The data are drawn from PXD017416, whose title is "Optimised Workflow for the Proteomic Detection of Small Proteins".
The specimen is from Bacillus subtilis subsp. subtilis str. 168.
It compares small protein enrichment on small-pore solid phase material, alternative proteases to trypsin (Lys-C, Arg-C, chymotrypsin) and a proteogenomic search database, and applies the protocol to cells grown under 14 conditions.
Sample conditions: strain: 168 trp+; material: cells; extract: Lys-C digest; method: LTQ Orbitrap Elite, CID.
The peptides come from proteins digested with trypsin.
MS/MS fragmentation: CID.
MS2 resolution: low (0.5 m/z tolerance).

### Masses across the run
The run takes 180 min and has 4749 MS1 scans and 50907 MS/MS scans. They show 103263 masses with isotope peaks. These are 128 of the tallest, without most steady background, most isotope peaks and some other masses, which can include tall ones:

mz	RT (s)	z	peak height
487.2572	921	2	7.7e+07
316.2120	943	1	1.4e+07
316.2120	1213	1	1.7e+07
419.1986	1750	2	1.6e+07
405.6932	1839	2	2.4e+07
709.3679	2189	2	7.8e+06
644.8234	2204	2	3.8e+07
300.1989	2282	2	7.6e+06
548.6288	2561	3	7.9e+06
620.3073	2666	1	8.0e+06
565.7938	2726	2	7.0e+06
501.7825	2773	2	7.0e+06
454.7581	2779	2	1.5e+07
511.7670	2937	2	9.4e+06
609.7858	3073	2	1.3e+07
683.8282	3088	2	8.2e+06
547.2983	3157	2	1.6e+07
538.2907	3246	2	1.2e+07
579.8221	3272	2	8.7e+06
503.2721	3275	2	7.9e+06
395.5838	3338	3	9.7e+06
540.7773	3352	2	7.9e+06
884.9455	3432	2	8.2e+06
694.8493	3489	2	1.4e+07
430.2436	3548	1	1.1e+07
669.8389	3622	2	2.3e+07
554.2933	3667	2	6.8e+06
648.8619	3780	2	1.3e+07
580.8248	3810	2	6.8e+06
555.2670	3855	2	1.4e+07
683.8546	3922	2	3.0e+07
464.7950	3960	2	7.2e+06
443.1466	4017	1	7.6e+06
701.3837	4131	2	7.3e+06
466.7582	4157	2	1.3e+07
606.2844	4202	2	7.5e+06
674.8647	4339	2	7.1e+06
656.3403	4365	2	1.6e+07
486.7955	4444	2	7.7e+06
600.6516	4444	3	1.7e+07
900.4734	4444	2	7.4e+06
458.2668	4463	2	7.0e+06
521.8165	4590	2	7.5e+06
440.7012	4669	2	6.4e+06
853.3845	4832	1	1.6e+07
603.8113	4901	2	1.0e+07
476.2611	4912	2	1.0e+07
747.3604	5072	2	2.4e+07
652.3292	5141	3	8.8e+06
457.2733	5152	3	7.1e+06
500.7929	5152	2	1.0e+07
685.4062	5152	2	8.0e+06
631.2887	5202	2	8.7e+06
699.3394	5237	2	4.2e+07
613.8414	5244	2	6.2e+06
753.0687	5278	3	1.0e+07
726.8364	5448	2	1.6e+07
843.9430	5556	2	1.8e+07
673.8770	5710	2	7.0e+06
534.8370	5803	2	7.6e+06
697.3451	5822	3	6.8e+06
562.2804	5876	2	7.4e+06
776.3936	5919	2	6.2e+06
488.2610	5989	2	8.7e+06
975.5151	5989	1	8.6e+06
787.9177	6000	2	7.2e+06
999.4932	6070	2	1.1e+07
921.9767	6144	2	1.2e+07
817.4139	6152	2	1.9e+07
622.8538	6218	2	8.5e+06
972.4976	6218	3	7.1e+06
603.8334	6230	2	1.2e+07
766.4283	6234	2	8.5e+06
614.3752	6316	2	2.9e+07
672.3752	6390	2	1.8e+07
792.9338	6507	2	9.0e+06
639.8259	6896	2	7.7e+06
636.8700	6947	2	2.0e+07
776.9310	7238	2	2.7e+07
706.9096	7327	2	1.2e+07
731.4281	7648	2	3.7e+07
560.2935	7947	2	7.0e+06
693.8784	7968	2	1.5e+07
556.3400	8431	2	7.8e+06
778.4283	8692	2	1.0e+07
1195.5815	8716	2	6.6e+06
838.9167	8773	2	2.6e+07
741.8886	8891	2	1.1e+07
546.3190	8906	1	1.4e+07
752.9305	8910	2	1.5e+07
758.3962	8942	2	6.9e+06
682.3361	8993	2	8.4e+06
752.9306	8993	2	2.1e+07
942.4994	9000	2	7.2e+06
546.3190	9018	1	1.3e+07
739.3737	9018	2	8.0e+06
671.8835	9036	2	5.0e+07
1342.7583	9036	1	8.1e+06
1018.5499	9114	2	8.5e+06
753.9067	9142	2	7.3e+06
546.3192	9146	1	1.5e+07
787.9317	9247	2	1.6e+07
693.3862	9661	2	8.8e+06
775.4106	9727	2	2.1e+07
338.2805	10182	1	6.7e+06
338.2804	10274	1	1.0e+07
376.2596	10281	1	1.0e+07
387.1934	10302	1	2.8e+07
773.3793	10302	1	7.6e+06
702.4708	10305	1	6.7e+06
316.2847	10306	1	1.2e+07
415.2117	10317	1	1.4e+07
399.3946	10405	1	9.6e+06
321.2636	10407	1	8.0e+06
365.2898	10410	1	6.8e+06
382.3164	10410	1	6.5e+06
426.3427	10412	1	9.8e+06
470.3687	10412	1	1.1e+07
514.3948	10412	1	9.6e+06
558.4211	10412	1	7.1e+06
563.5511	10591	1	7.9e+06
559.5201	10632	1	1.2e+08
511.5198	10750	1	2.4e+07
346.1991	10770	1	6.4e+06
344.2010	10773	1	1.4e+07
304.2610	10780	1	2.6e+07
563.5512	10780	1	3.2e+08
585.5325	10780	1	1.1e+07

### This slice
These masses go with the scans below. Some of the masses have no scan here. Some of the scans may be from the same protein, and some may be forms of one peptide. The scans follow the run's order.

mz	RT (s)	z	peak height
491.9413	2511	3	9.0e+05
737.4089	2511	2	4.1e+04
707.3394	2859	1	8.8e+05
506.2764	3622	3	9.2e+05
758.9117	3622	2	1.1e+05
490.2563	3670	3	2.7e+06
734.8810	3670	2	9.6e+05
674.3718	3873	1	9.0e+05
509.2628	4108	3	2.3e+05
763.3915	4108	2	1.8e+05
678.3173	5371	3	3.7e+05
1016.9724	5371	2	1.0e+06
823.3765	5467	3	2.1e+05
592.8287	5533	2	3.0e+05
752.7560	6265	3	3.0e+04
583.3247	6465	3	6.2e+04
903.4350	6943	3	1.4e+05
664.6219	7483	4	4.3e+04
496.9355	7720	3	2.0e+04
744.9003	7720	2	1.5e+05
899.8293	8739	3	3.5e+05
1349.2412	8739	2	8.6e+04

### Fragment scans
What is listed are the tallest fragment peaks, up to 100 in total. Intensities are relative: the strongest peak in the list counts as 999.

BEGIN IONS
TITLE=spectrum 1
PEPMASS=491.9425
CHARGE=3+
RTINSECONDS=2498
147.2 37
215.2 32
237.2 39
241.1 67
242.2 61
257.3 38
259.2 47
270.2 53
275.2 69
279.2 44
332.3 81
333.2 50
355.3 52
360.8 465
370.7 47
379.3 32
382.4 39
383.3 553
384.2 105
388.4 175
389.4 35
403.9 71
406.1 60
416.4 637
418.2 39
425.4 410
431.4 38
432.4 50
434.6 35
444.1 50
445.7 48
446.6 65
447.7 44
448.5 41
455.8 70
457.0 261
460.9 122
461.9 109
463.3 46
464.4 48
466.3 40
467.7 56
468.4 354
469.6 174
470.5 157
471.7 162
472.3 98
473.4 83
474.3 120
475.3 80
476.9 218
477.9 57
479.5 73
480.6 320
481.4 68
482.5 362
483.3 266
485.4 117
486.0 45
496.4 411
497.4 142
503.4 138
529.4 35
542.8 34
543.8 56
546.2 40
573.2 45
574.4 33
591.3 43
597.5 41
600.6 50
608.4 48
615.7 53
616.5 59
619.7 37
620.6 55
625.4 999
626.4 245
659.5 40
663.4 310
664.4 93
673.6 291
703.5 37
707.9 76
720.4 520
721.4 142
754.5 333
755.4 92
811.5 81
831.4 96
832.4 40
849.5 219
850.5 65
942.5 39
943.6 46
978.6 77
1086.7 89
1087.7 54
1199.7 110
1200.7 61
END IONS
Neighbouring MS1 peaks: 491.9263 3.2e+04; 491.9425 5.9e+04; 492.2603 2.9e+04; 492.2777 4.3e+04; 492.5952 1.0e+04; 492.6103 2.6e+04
Annotation: y1 +K at 147.2 | y2 +K at 275.2 | y3 +I at 388.4 | y4 +D at 503.4 | y5 +C(cam) at 663.4 | y5++ at 332.3 | y6 +G at 720.4 | y6++ at 360.8 | y7 +E at 849.5 | y7++ at 425.4 | y8 +E at 978.6 | y11++ +LLI at 659.5 | b2 +RL at 270.2 | b3 +L at 383.3 | b4 +I at 496.4 | b5 +E at 625.4 | b6 +E at 754.5 | b7 +G at 811.5 | b9 +C(cam)D at 1086.7 | b9++ at 543.8 | b10 +I at 1199.7 | y2-H2O at 257.3 | y4-H2O at 485.4 | y7-H2O at 831.4 | y7-H2O++ at 416.4 | b5-NH3 at 608.4 | a3 at 355.3 | a4 at 468.4 | b3 isotope at 384.2 | y3 isotope at 389.4 | b4 isotope at 497.4 | b5 isotope at 626.4 | y6 isotope at 721.4 | b6 isotope at 755.4 | y7 isotope at 850.5 | b9 isotope at 1087.7 | b10 isotope at 1200.7
Rank 1: RLLIEEGC(cam)DIKK
Assignment confidence: near certain, 99%
From: Succinate--CoA ligase [ADP-forming] subunit beta (sucC, P80886)

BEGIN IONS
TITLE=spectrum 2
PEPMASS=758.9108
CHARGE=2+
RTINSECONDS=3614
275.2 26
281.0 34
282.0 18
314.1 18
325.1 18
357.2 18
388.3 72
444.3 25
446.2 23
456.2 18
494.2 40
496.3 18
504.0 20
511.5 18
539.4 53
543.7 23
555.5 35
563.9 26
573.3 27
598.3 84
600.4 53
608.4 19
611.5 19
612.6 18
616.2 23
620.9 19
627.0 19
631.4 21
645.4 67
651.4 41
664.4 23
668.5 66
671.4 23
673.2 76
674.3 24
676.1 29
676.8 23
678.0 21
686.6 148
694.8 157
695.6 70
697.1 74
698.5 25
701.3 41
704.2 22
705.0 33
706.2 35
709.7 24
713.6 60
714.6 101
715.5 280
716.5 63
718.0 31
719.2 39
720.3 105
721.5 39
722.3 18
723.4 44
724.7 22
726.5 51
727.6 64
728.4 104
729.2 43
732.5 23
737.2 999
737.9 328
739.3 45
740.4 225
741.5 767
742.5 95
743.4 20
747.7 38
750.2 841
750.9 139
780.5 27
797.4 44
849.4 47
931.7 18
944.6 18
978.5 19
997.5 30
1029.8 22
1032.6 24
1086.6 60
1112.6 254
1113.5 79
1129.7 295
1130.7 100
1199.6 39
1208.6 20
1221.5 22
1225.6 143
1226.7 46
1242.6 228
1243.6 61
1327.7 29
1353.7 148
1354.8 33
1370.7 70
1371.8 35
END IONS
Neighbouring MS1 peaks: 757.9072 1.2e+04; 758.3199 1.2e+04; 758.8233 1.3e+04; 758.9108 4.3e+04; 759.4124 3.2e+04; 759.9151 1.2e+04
Against scan 1, the neutral mass is about 43.00 Da heavier. Shared peaks include that scan's y2, y3, y6 and y7. Moved by the same mass: scan 1's b4 to 539.4, b5 to 668.5, b6 to 797.4, b9 to 1129.7, b10 to 1242.6.
Annotation: y2 +KK at 275.2 | y3 +I at 388.3 | y6 +GC(cam)D at 720.3 | y7 +E at 849.4 | b4 at 539.4 | b5 +E at 668.5 | b6 +E at 797.4 | b9 +GC(cam)D at 1129.7 | b10 +I at 1242.6 | b11 +K at 1370.7 | b5-NH3 at 651.4 | b6-NH3 at 780.5 | b8-NH3 at 997.5 | b9-NH3 at 1112.6 | b10-NH3 at 1225.6 | b11-NH3 at 1353.7 | precursor-H2O++ at 750.2 | y6 isotope at 721.5 | b9-NH3 isotope at 1113.5 | b9 isotope at 1130.7 | b10-NH3 isotope at 1226.7 | b10 isotope at 1243.6 | b11-NH3 isotope at 1354.8 | b11 isotope at 1371.8
Rank 1: (carb)-RLLIEEGC(cam)DIKK
Assignment confidence: likely, 65%
Competing matches: anything else (long shot, 35%)
From: Succinate--CoA ligase [ADP-forming] subunit beta (sucC, P80886), if the peptide is right

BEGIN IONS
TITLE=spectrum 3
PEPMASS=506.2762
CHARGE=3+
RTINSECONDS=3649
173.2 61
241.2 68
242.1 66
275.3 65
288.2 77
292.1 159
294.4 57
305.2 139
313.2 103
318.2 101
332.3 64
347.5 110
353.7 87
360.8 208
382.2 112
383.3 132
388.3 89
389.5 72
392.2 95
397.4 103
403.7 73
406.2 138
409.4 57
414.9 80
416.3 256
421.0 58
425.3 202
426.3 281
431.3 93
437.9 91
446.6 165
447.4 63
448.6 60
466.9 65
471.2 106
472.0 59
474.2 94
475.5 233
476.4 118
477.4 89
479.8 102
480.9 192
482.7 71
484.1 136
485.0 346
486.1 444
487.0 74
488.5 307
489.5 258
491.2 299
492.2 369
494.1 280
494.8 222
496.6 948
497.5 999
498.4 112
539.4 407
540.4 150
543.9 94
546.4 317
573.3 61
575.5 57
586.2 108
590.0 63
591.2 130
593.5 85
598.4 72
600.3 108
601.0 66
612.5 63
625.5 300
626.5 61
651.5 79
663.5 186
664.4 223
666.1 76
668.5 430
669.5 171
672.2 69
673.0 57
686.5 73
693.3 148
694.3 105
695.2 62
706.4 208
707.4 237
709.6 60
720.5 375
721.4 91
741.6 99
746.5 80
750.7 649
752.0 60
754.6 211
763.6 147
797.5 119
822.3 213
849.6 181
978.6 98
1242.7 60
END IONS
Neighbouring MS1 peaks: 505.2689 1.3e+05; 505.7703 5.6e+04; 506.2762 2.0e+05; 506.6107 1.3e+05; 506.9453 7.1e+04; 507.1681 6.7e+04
Compared with scan 1, the neutral mass is about 43.00 Da heavier. Recurring here: scan 1's y3, y5, y5++, y6, y6++, y7, y7++ and y8. Shifted by that mass: that scan's b2 to 313.2, b3 to 426.3, b4 to 539.4, b5 to 668.5, b6 to 797.5.
Annotation: y2 +KK at 275.3 | y3 +I at 388.3 | y5 +C(cam)D at 663.5 | y5++ at 332.3 | y6 +G at 720.5 | y6++ at 360.8 | y7 +E at 849.6 | y7++ at 425.3 | y8 +E at 978.6 | y9++ +I at 546.4 | b2 +(carb)-RL at 313.2 | b3 +L at 426.3 | b4 +I at 539.4 | b5 +E at 668.5 | b6 +E at 797.5 | b10 at 1242.7 | b3-NH3 at 409.4 | b5-NH3 at 651.5 | b4 isotope at 540.4 | b5 isotope at 669.5 | y6 isotope at 721.4
Rank 1: (carb)-RLLIEEGC(cam)DIKK
Assignment confidence: likely, 70%
Competing matches: RLLIEEGC(cam)DIK(carb)K (long shot, 5%); anything else (long shot, 25%)
Same sequence; the site is what is uncertain.
From: Succinate--CoA ligase [ADP-forming] subunit beta (sucC, P80886), if the peptide is right

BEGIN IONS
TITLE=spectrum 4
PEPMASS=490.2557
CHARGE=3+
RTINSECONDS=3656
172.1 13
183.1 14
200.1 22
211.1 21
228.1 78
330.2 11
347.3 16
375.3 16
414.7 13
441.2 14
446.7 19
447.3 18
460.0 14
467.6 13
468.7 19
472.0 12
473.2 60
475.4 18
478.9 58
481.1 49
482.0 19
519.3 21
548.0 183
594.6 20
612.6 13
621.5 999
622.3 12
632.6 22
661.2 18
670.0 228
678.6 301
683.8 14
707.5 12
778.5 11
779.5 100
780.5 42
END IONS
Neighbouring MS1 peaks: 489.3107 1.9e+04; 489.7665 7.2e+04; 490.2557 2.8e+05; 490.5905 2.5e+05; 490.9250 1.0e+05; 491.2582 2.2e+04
Annotation: y9++ at 548.0 | y10++ +F at 621.5 | y11++ +N at 678.6 | b2 +LN at 228.1 | b2-NH3 at 211.1 | b4-NH3 at 473.2 | a2 at 200.1
Rank 1: LNFDSNALYRQK
Assignment confidence: near certain, 99%
From: Succinate--CoA ligase [ADP-forming] subunit beta (sucC, P80886)

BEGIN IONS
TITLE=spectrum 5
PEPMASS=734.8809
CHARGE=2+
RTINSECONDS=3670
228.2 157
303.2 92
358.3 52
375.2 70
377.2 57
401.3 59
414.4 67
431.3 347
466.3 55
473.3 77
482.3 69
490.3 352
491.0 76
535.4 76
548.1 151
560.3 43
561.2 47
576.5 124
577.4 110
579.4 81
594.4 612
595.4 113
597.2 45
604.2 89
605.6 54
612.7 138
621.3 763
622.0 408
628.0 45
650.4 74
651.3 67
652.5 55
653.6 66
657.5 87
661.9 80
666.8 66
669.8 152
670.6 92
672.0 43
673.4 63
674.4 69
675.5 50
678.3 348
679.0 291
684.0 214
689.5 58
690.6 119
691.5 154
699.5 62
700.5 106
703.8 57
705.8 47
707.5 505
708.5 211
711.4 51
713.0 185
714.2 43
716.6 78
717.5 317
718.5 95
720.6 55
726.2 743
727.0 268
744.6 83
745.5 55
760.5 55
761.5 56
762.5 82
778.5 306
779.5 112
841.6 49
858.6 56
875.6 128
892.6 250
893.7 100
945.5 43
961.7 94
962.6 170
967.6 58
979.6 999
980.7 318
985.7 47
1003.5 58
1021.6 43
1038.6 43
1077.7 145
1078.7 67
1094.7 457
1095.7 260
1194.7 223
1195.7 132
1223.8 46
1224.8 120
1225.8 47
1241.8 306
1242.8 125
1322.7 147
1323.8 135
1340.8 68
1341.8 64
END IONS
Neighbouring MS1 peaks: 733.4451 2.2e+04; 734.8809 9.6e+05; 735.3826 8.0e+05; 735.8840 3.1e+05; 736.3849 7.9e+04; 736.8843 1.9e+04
The same neutral mass as scan 4, in a different charge state and at about the same time. Shared peaks include that scan's b2, y9++, y10++ and y11++.
Annotation: y3 +RQK at 431.3 | y4 +Y at 594.4 | y5 +L at 707.5 | y6 +A at 778.5 | y7 +N at 892.6 | y8 +S at 979.6 | y9 +D at 1094.7 | y9++ at 548.1 | y10 +F at 1241.8 | y10++ at 621.3 | y11++ +N at 678.3 | b2 +LN at 228.2 | b3 +F at 375.2 | b4 +D at 490.3 | b6 +SN at 691.5 | b7 +A at 762.5 | b9 +LY at 1038.6 | b10 +R at 1194.7 | b11 +Q at 1322.7 | b11++ at 661.9 | y3-NH3 at 414.4 | y4-H2O at 576.5 | y5-H2O at 689.5 | y6-H2O at 760.5 | y6-NH3 at 761.5 | y8-NH3 at 962.6 | b3-NH3 at 358.3 | b4-NH3 at 473.3 | b5-NH3 at 560.3 | b6-H2O at 673.4 | b6-NH3 at 674.4 | b8-NH3 at 858.6 | b9-NH3 at 1021.6 | precursor-H2O++ at 726.2 | y4 isotope at 595.4 | y5 isotope at 708.5 | y6 isotope at 779.5 | y7 isotope at 893.7 | y8 isotope at 980.7 | y9 isotope at 1095.7 | b10 isotope at 1195.7 | y10 isotope at 1242.8 | b11 isotope at 1323.8
Rank 1: LNFDSNALYRQK
Assignment confidence: near certain, 99%
From: Succinate--CoA ligase [ADP-forming] subunit beta (sucC, P80886)

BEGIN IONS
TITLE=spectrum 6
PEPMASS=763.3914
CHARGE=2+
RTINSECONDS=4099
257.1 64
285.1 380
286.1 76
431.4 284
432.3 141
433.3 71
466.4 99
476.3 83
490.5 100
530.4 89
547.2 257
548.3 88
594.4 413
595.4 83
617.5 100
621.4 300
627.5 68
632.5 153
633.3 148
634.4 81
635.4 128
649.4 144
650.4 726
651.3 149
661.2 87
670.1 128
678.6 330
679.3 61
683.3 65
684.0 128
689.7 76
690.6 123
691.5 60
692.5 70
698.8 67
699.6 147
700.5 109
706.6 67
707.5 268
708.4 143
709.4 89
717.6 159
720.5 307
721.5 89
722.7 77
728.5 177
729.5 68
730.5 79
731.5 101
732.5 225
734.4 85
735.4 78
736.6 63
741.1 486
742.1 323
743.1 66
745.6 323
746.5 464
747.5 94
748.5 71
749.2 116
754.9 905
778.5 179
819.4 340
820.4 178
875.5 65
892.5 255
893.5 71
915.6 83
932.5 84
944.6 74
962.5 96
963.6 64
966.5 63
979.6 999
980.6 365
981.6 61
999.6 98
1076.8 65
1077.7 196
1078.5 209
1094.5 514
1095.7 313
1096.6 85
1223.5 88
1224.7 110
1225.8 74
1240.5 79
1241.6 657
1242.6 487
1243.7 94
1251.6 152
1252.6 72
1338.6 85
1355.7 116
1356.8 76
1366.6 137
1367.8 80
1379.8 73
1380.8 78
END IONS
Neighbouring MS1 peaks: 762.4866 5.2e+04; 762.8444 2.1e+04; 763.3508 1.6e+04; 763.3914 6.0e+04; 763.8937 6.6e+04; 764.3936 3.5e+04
Relative to scan 5, the neutral mass is about 57.02 Da heavier. Shared peaks include scan 5's y5, y6, y7, y8, y9, y10, y10++ and y11++. Moved by the same mass: that scan's b2 to 285.1, b3 to 432.3, b4 to 547.2, b7 to 819.4, b10 to 1251.6.
Annotation: y3 +RQK at 431.4 | y4 +Y at 594.4 | y5 +L at 707.5 | y6 +A at 778.5 | y7 +N at 892.5 | y8 +S at 979.6 | y8++ at 490.5 | y9 +D at 1094.5 | y10 +F at 1241.6 | y10++ at 621.4 | y11 +N at 1355.7 | y11++ at 678.6 | b2 +(cam)-LN at 285.1 | b3 +F at 432.3 | b4 +D at 547.2 | b7 +SNA at 819.4 | b8 +L at 932.5 | b10 +YR at 1251.6 | b11 +Q at 1379.8 | y7-NH3 at 875.5 | y8-NH3 at 962.5 | y10-NH3 at 1224.7 | y11-NH3 at 1338.6 | b6-H2O at 730.5 | b9-NH3 at 1078.5 | b11++ or y5-NH3 at 690.6 | b4 isotope at 548.3 | y4 isotope at 595.4 | y5 isotope at 708.4 | b7 isotope at 820.4 | y7 isotope at 893.5 | y8-NH3 isotope at 963.6 | y8 isotope at 980.6 | y9 isotope at 1095.7 | y10-NH3 isotope at 1225.8 | y10 isotope at 1242.6 | b10 isotope at 1252.6 | y11 isotope at 1356.8 | b11 isotope at 1380.8
Rank 1: (cam)-LNFDSNALYRQK
Assignment confidence: very likely, 85%
Competing matches: anything else (long shot, 15%)
From: Succinate--CoA ligase [ADP-forming] subunit beta (sucC, P80886)

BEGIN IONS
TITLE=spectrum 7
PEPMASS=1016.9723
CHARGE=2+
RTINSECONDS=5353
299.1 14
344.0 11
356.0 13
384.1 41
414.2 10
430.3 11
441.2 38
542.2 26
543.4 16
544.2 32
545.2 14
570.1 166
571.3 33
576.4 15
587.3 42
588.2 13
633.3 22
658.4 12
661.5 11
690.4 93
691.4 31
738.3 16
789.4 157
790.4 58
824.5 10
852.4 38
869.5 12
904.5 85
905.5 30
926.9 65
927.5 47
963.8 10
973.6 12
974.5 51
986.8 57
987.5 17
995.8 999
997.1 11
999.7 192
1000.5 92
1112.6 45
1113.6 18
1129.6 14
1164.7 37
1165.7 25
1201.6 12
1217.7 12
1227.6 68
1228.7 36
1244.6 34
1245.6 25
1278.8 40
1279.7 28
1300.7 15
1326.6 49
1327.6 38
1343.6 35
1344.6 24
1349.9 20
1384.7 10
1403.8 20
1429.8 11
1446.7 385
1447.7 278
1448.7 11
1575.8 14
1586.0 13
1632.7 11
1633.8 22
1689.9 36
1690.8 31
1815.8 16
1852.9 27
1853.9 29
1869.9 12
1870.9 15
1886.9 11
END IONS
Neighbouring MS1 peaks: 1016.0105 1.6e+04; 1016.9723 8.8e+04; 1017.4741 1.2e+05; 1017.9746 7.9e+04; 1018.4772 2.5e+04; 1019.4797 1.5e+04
Annotation: y7 at 633.3 | y8 +G at 690.4 | y9 +V at 789.4 | y10 +D at 904.5 | y12 +FL at 1164.7 | y13 +N at 1278.8 | y15 +PA at 1446.7 | y18 +GGE at 1689.9 | y19 +Y at 1852.9 | y19++ at 926.9 | b5 at 587.3 | b8 +PAN at 869.5 | b10 +FL at 1129.6 | b11 +D at 1244.6 | b12 +V at 1343.6 | b19 at 1886.9 | y11-H2O at 999.7 | b4-NH3 at 441.2 | b8-NH3 at 852.4 | b10-NH3 at 1112.6 | b11-NH3 at 1227.6 | b12-NH3 at 1326.6 | b5 isotope at 588.2 | y8 isotope at 691.4 | y9 isotope at 790.4 | y10 isotope at 905.5 | y11-H2O isotope at 1000.5 | b10-NH3 isotope at 1113.6 | y12 isotope at 1165.7 | b11-NH3 isotope at 1228.7 | b11 isotope at 1245.6 | y13 isotope at 1279.7 | b12-NH3 isotope at 1327.6 | b12 isotope at 1344.6 | y15 isotope at 1447.7 | y18 isotope at 1690.8 | y19 isotope at 1853.9
Rank 1: (carb)-HYGGEPANFLDVGGGATAEK
Assignment confidence: very likely, 90%
From: Succinate--CoA ligase [ADP-forming] subunit beta (sucC, P80886)

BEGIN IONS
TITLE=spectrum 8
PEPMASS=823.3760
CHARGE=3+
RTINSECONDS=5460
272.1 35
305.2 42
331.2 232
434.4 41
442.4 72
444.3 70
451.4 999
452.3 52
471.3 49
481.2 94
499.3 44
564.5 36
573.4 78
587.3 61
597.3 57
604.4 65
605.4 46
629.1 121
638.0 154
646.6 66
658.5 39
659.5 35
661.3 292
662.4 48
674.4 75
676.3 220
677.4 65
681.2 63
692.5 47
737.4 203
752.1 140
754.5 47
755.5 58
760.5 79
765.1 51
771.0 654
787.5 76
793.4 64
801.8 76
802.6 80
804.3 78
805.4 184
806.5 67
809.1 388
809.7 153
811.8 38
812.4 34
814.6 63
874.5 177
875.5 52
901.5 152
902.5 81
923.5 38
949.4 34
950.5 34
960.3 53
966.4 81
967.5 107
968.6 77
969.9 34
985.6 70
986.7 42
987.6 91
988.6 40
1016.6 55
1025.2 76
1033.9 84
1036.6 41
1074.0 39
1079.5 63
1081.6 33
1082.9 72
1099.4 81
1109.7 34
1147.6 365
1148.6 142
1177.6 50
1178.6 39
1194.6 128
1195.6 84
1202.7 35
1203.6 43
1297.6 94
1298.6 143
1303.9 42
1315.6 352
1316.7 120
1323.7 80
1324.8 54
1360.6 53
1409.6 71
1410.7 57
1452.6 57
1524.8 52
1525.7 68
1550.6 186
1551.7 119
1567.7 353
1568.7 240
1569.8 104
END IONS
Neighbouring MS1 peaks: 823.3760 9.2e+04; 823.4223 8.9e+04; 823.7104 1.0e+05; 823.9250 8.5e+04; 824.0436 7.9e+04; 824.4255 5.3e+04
Annotation: y3 +ASK at 305.2 | y4 +E at 434.4 | y6 +EI at 676.3 | y8 +PK at 901.5 | y8++ at 451.4 | y9 +D at 1016.6 | y10++ +E at 573.4 | y11++ +E at 638.0 | y13++ +LD at 752.1 | y14++ +D at 809.1 | y17++ +EYR at 1033.9 | y18++ +M at 1099.4 | y19+++ +I at 771.0 | b2 +(carb)-DI at 272.1 | b7 at 966.4 | b8 +L at 1079.5 | b9 +D at 1194.6 | b10 +E at 1323.7 | b11 +E at 1452.6 | b12 +D at 1567.7 | y6-H2O at 658.5 | y7-NH3 at 787.5 | y11-H2O++ at 629.1 | b7-NH3 at 949.4 | b9-NH3 at 1177.6 | b12-NH3 at 1550.6 | y6 isotope at 677.4 | y8 isotope at 902.5 | b9-NH3 isotope at 1178.6 | b9 isotope at 1195.6 | b10 isotope at 1324.8 | b12-NH3 isotope at 1551.7 | b12 isotope at 1568.7
Rank 1: (carb)-DIMEYRDLDEEDPKEIEASK
Assignment confidence: likely, 80%
Competing matches: anything else (long shot, 20%)
From: Succinate--CoA ligase [ADP-forming] subunit beta (sucC, P80886), if the peptide is right

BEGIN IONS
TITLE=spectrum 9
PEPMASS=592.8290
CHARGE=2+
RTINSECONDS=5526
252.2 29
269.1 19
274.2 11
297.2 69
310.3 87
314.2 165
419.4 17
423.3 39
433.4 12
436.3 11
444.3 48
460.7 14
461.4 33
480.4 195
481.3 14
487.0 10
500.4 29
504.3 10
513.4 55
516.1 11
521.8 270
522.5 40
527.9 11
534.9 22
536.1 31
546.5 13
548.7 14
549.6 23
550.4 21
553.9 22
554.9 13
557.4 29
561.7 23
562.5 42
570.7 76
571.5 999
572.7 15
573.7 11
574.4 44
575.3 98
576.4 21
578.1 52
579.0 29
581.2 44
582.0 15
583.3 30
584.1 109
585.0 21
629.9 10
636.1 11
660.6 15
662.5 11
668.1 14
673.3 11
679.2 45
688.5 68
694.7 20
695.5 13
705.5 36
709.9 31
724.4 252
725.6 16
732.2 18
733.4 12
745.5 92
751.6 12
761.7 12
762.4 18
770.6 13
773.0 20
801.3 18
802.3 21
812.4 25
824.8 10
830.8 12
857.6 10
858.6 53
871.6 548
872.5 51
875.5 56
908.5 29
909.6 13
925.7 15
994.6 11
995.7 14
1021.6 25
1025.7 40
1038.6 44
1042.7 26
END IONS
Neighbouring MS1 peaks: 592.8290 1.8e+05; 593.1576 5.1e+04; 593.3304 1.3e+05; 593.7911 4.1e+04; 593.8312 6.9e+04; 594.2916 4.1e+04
Annotation: y2 +YK at 310.3 | y3 +L at 423.3 | y4 +G at 480.4 | y6 +ML at 724.4 | y7 +F at 871.6 | y8 +K(carb) at 1042.7 | y8++ at 521.8 | y9++ +A at 557.4 | b3 +AAK(carb) at 314.2 | b4 +F at 461.4 | b6 +ML at 705.5 | b8 +GL at 875.5 | b9 +Y at 1038.6 | y8-NH3 at 1025.7 | b4-NH3 at 444.3 | b5-H2O at 574.4 | b5-NH3 at 575.3 | b6-NH3 at 688.5 | b7-NH3 at 745.5 | b8-NH3 at 858.6 | b9-NH3 at 1021.6 | precursor-H2O++ at 584.1 | y4 isotope at 481.3 | y6 isotope at 725.6 | y7 isotope at 872.5
Rank 1: AAK(carb)FMLGLYK
Assignment confidence: very likely, 85%
Competing matches: anything else (long shot, 15%)
From: Succinate--CoA ligase [ADP-forming] subunit beta (sucC, P80886)

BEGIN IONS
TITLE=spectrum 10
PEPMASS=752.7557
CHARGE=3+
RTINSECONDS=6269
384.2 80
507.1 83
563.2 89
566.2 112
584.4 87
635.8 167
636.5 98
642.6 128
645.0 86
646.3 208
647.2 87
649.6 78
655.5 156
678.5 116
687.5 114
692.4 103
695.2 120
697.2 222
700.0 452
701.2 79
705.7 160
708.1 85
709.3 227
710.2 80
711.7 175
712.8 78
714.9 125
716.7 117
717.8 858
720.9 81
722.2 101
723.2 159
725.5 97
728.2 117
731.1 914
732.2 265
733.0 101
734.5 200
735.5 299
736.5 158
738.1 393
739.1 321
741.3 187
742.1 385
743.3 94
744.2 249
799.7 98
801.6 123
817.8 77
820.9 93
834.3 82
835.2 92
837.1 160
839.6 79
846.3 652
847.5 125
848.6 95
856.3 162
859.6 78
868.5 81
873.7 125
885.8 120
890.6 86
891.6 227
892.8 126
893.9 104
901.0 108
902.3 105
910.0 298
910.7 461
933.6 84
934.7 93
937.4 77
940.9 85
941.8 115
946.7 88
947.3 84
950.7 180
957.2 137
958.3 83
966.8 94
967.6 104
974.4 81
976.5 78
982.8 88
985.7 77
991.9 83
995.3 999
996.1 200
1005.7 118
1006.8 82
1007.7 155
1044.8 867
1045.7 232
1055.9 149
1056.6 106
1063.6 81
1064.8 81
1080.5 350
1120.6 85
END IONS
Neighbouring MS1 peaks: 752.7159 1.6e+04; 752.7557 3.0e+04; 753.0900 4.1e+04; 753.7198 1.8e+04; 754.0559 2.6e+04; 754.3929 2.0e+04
Annotation: y5 at 584.4 | y6 +A at 655.5 | y8 +AF at 873.7 | y14++ at 817.8 | y15++ +G at 846.3 | y16++ +Q at 910.0 | y17++ +L at 966.8 | y18++ +G at 995.3 | y19++ +V at 1044.8 | y20++ +A at 1080.5 | b10 at 985.7 | b12++ +RE at 635.8 | b13++ +I at 692.4 | b14++ +A at 728.2 | b15++ +F at 801.6 | b18++ +AIN at 950.7 | b16++ or y15-H2O++ at 837.1
Rank 1: PAVGLQGYQAREIAFAINIPK
Assignment confidence: near certain, 99%
From: Succinate--CoA ligase [ADP-forming] subunit beta (sucC, P80886)

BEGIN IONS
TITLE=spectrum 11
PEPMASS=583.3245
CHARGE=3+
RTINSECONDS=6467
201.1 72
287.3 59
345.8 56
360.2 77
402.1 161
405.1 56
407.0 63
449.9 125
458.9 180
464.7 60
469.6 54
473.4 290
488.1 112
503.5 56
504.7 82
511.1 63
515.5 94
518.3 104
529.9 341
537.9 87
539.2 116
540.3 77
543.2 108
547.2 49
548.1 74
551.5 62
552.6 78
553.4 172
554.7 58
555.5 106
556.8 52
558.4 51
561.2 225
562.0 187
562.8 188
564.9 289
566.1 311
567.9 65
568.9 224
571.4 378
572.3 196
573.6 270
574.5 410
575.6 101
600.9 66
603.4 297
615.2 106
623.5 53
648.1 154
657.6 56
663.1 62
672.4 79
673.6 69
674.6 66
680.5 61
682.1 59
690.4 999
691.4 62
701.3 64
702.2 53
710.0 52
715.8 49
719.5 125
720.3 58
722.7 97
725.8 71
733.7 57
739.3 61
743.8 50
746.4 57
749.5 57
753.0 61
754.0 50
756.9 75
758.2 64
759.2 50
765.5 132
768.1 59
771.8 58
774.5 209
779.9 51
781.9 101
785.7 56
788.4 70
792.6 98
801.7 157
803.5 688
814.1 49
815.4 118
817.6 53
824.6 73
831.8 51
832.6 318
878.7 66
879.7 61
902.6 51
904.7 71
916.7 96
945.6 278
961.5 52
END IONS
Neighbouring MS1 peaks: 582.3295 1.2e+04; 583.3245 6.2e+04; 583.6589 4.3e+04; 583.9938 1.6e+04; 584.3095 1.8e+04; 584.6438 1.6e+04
Annotation: y5 at 603.4 | y6 +S at 690.4 | y7 +L at 803.5 | y8 +I at 916.7 | y8++ at 458.9 | y9++ +I at 515.5 | y10++ +K(carb) at 600.9 | y12++ +AF at 710.0 | y13++ +E at 774.5 | b2 +VT at 201.1 | b6 at 719.5 | b7 +I at 832.6 | b8 +I at 945.6 | b8++ at 473.4 | b9++ +L at 529.9 | b10++ +S at 573.6 | b14++ at 801.7 | y6-H2O at 672.4 | y13-H2O++ at 765.5 | b14-H2O++ at 792.6 | b6 isotope at 720.3
Rank 1: VTEAFK(carb)IILSDQNVK
Assignment confidence: very likely, 90%
From: Succinate--CoA ligase [ADP-forming] subunit beta (sucC, P80886)

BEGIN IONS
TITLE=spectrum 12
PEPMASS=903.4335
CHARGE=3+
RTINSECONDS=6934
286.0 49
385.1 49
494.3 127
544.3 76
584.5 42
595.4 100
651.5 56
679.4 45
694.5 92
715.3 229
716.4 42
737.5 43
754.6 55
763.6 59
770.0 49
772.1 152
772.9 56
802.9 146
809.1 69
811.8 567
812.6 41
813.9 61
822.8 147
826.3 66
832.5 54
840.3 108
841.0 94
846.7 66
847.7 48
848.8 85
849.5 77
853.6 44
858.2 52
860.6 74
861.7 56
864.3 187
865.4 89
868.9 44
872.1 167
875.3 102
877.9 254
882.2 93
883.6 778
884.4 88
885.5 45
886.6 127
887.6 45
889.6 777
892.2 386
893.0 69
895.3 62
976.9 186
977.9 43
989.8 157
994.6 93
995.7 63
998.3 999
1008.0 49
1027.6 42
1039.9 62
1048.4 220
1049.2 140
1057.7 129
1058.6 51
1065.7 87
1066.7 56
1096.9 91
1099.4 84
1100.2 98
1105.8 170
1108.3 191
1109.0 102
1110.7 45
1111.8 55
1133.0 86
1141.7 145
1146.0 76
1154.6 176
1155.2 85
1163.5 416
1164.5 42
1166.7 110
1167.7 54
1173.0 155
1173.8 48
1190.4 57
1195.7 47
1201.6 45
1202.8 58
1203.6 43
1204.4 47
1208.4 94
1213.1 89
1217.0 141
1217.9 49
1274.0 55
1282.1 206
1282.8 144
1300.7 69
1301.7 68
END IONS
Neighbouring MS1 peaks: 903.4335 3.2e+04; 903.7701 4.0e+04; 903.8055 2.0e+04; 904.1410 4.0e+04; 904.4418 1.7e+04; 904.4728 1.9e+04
Annotation: y4 at 494.3 | y5 +T at 595.4 | y6 +V at 694.5 | y8 +EK(carb) at 994.6 | y9 +A at 1065.7 | y10 +T at 1166.7 | y15++ at 754.6 | y16++ +D at 811.8 | b5 at 544.3 | b8 +PAN at 826.3 | b11 +FLD at 1201.6 | b12 +V at 1300.7 | b13++ +G at 679.4 | b16++ +GGA at 772.1 | b17++ +T at 822.8 | b20++ +AEK(carb) at 1008.0 | b21++ +V at 1057.7 | b22++ +T at 1108.3 | b23++ +E at 1173.0 | b24++ +A at 1208.4 | b25++ +F at 1282.1 | b23-H2O++ at 1163.5 | y8 isotope at 995.7 | y9 isotope at 1066.7 | y10 isotope at 1167.7 | b12 isotope at 1301.7
Rank 1: HYGGEPANFLDVGGGATAEK(carb)VTEAFK
Assignment confidence: very likely, 90%
From: Succinate--CoA ligase [ADP-forming] subunit beta (sucC, P80886)

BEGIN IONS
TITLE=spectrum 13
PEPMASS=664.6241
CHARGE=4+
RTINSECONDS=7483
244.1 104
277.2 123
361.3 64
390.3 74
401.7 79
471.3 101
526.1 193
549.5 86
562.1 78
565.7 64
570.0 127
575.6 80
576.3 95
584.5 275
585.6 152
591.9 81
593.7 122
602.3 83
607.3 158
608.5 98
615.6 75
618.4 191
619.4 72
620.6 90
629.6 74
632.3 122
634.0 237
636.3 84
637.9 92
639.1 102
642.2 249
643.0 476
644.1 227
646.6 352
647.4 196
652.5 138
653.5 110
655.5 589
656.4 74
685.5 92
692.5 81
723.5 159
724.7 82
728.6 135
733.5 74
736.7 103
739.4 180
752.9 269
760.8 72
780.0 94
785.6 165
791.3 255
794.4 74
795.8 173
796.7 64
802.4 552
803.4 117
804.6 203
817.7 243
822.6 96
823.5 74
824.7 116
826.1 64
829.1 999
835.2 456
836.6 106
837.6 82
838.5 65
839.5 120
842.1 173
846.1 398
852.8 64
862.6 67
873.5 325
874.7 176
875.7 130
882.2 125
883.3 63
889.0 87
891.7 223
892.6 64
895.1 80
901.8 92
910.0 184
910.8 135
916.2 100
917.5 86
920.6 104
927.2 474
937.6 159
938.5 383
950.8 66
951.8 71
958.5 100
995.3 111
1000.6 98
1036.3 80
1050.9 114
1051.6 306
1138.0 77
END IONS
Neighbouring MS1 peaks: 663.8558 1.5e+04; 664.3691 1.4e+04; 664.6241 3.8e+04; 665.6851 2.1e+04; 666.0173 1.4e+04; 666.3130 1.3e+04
Annotation: y2 +PK at 244.1 | y4 +NI at 471.3 | y5 +I at 584.5 | y6 +A at 655.5 | y7 +F at 802.4 | y8 +A at 873.5 | y14++ at 817.7 | y15++ +G at 846.1 | y16++ +Q at 910.0 | y18++ +GL at 995.3 | y23+++ at 829.1 | b8 at 723.5 | b9 +L at 836.6 | b14++ at 692.5 | b16++ +RE at 835.2 | b17++ +I at 891.7 | b18++ +A at 927.2 | b19++ +F at 1000.6 | b16-H2O++ at 826.1 | y6 isotope at 656.4 | b8 isotope at 724.7 | y7 isotope at 803.4 | y8 isotope at 874.7
Rank 1: AVIDPAVGLQGYQAREIAFAINIPK isolated at M+1
Assignment confidence: near certain, 99%
From: Succinate--CoA ligase [ADP-forming] subunit beta (sucC, P80886)

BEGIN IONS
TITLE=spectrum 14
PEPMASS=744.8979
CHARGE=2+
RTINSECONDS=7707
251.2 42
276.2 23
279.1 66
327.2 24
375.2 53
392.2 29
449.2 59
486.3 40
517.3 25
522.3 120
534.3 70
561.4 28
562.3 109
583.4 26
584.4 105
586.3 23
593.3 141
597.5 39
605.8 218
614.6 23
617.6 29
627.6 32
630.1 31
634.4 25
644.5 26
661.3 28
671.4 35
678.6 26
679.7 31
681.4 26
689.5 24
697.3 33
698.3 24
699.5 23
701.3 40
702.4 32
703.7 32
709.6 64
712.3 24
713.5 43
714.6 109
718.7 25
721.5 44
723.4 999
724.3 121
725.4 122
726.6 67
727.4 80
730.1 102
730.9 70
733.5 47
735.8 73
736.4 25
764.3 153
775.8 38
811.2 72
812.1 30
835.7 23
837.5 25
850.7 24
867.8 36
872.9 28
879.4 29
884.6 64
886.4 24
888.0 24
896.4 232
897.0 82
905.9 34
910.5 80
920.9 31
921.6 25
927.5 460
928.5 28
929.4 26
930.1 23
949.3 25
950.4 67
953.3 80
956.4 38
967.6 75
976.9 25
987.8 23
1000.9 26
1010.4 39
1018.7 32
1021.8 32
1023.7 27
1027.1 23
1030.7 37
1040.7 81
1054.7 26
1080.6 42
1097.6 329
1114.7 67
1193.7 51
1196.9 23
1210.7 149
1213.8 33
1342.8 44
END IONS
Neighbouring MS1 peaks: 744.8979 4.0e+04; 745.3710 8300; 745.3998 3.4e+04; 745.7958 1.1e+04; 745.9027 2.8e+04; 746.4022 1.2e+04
Annotation: y2 +EK at 276.2 | y3 +V at 375.2 | y4 +F at 522.3 | y5 +A at 593.3 | y6 +K(carb) at 764.3 | y7 +Y at 927.5 | y8 +L at 1040.7 | y9 +G at 1097.6 | y10 +L at 1210.7 | y10++ at 605.8 | b2 +FM at 279.1 | b3 +L at 392.2 | b4 +G at 449.2 | b5 +L at 562.3 | b6 +Y at 725.4 | b7 +K(carb) at 896.4 | b8 +A at 967.6 | b9 +F at 1114.7 | b10 +V at 1213.8 | b11 +E at 1342.8 | y7-NH3 at 910.5 | y9-NH3 at 1080.6 | b7-NH3 at 879.4 | b8-NH3 at 950.4 | a2 at 251.2 | a5 at 534.3 | b6 isotope at 726.6 | y7 isotope at 928.5
Rank 1: FMLGLYK(carb)AFVEK
Assignment confidence: very likely, 90%
From: Succinate--CoA ligase [ADP-forming] subunit beta (sucC, P80886)

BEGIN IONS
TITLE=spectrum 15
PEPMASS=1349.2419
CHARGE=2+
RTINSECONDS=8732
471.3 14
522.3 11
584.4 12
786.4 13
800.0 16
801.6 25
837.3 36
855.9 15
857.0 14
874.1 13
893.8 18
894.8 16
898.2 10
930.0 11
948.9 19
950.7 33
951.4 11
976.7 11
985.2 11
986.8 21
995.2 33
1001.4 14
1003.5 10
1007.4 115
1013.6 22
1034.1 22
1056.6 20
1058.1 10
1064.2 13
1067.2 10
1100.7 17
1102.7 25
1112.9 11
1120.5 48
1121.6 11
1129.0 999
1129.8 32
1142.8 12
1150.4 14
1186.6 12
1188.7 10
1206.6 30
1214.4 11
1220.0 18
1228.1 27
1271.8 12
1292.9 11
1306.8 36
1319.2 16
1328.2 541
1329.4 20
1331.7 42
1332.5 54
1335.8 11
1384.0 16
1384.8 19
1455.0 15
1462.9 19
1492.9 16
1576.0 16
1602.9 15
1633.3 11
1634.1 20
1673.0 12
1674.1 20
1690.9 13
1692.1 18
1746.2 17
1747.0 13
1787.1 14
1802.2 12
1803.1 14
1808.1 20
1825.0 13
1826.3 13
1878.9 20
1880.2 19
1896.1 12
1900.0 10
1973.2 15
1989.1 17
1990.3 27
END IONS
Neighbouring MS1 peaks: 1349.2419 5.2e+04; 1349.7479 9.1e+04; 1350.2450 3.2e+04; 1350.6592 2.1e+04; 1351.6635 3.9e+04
Annotation: y9 at 986.8 | y14 at 1634.1 | y18++ at 995.2 | y21++ +PAV at 1129.0 | b10 at 1007.4 | y15-NH3 at 1674.1 | y15-H2O++ at 837.3 | b17-NH3 at 1808.1 | b18-NH3 at 1878.9
Rank 1: (carb)-AVIDPAVGLQGYQAREIAFAINIPK
Assignment confidence: likely, 80%
Competing matches: anything else (long shot, 20%)
From: Succinate--CoA ligase [ADP-forming] subunit beta (sucC, P80886), if the peptide is right

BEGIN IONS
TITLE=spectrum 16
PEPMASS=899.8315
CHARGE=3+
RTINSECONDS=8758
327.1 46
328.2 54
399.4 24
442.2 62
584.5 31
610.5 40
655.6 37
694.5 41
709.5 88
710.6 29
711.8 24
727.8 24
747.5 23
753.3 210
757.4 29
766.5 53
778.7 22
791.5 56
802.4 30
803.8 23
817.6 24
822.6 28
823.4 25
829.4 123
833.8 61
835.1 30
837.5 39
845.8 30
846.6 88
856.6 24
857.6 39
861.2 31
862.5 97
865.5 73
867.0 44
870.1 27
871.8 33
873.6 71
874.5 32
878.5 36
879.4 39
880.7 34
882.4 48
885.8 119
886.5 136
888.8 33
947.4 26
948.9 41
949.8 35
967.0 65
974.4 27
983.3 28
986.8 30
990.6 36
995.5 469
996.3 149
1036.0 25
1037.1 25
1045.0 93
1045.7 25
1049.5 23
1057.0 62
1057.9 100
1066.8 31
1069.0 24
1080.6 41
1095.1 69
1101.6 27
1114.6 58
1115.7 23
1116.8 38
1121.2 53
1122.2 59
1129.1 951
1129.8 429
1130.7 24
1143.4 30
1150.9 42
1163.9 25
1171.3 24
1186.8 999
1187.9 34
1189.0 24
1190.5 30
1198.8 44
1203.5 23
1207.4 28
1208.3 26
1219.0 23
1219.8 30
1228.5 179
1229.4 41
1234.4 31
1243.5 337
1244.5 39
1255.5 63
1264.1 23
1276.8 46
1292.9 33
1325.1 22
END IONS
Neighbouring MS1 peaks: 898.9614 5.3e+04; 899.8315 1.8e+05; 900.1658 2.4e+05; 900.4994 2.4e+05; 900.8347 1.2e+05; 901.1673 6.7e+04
Against scan 10, the neutral mass is about 441.23 Da heavier. Recurring here: scan 10's y5, y6, y8, y18++ and y19++.
Annotation: y5 at 584.5 | y6 +A at 655.6 | y8 +AF at 873.6 | y18++ at 995.5 | y19++ +V at 1045.0 | y21++ +PA at 1129.1 | b6 at 610.5 | b7 +V at 709.5 | b8 +G at 766.5 | b20++ at 1057.9 | b7 isotope at 710.6 | y8 isotope at 874.5
Rank 1: (carb)-AVIDPAVGLQGYQAREIAFAINIPK
Assignment confidence: likely, 80%
Competing matches: anything else (long shot, 20%)
From: Succinate--CoA ligase [ADP-forming] subunit beta (sucC, P80886), if the peptide is right

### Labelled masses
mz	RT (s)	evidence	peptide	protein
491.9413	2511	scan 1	RLLIEEGC(cam)DIKK	sucC
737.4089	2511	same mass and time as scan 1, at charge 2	RLLIEEGC(cam)DIKK	sucC
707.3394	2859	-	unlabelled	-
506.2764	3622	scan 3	(carb)-RLLIEEGC(cam)DIKK (uncertain)	sucC, if the peptide is right
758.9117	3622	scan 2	(carb)-RLLIEEGC(cam)DIKK (uncertain)	sucC, if the peptide is right
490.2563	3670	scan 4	LNFDSNALYRQK	sucC
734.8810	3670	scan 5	LNFDSNALYRQK	sucC
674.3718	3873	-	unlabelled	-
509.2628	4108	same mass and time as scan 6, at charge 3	(cam)-LNFDSNALYRQK	sucC
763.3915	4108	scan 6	(cam)-LNFDSNALYRQK	sucC
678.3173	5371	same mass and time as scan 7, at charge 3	(carb)-HYGGEPANFLDVGGGATAEK	sucC
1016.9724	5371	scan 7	(carb)-HYGGEPANFLDVGGGATAEK	sucC
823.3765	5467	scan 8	(carb)-DIMEYRDLDEEDPKEIEASK (uncertain)	sucC, if the peptide is right
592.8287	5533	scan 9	AAK(carb)FMLGLYK	sucC
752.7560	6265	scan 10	PAVGLQGYQAREIAFAINIPK	sucC
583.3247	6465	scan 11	VTEAFK(carb)IILSDQNVK	sucC
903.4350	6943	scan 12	HYGGEPANFLDVGGGATAEK(carb)VTEAFK	sucC
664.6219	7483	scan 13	AVIDPAVGLQGYQAREIAFAINIPK isolated at M+1	sucC
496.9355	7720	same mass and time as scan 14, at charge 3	FMLGLYK(carb)AFVEK	sucC
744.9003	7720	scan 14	FMLGLYK(carb)AFVEK	sucC
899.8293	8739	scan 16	(carb)-AVIDPAVGLQGYQAREIAFAINIPK (uncertain)	sucC, if the peptide is right
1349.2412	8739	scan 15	(carb)-AVIDPAVGLQGYQAREIAFAINIPK (uncertain)	sucC, if the peptide is right

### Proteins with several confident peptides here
- Scans 1, 4, 5, 6, 7, 9, 10, 11, 12, 13 and 14: 9 peptides of Succinate--CoA ligase [ADP-forming] subunit beta (sucC, P80886). These scans cover residues 95-106, 147-171, 177-191, 216-227 and 278-312 of its 385 residues. Scans 2, 3, 8, 15 and 16 may belong here too.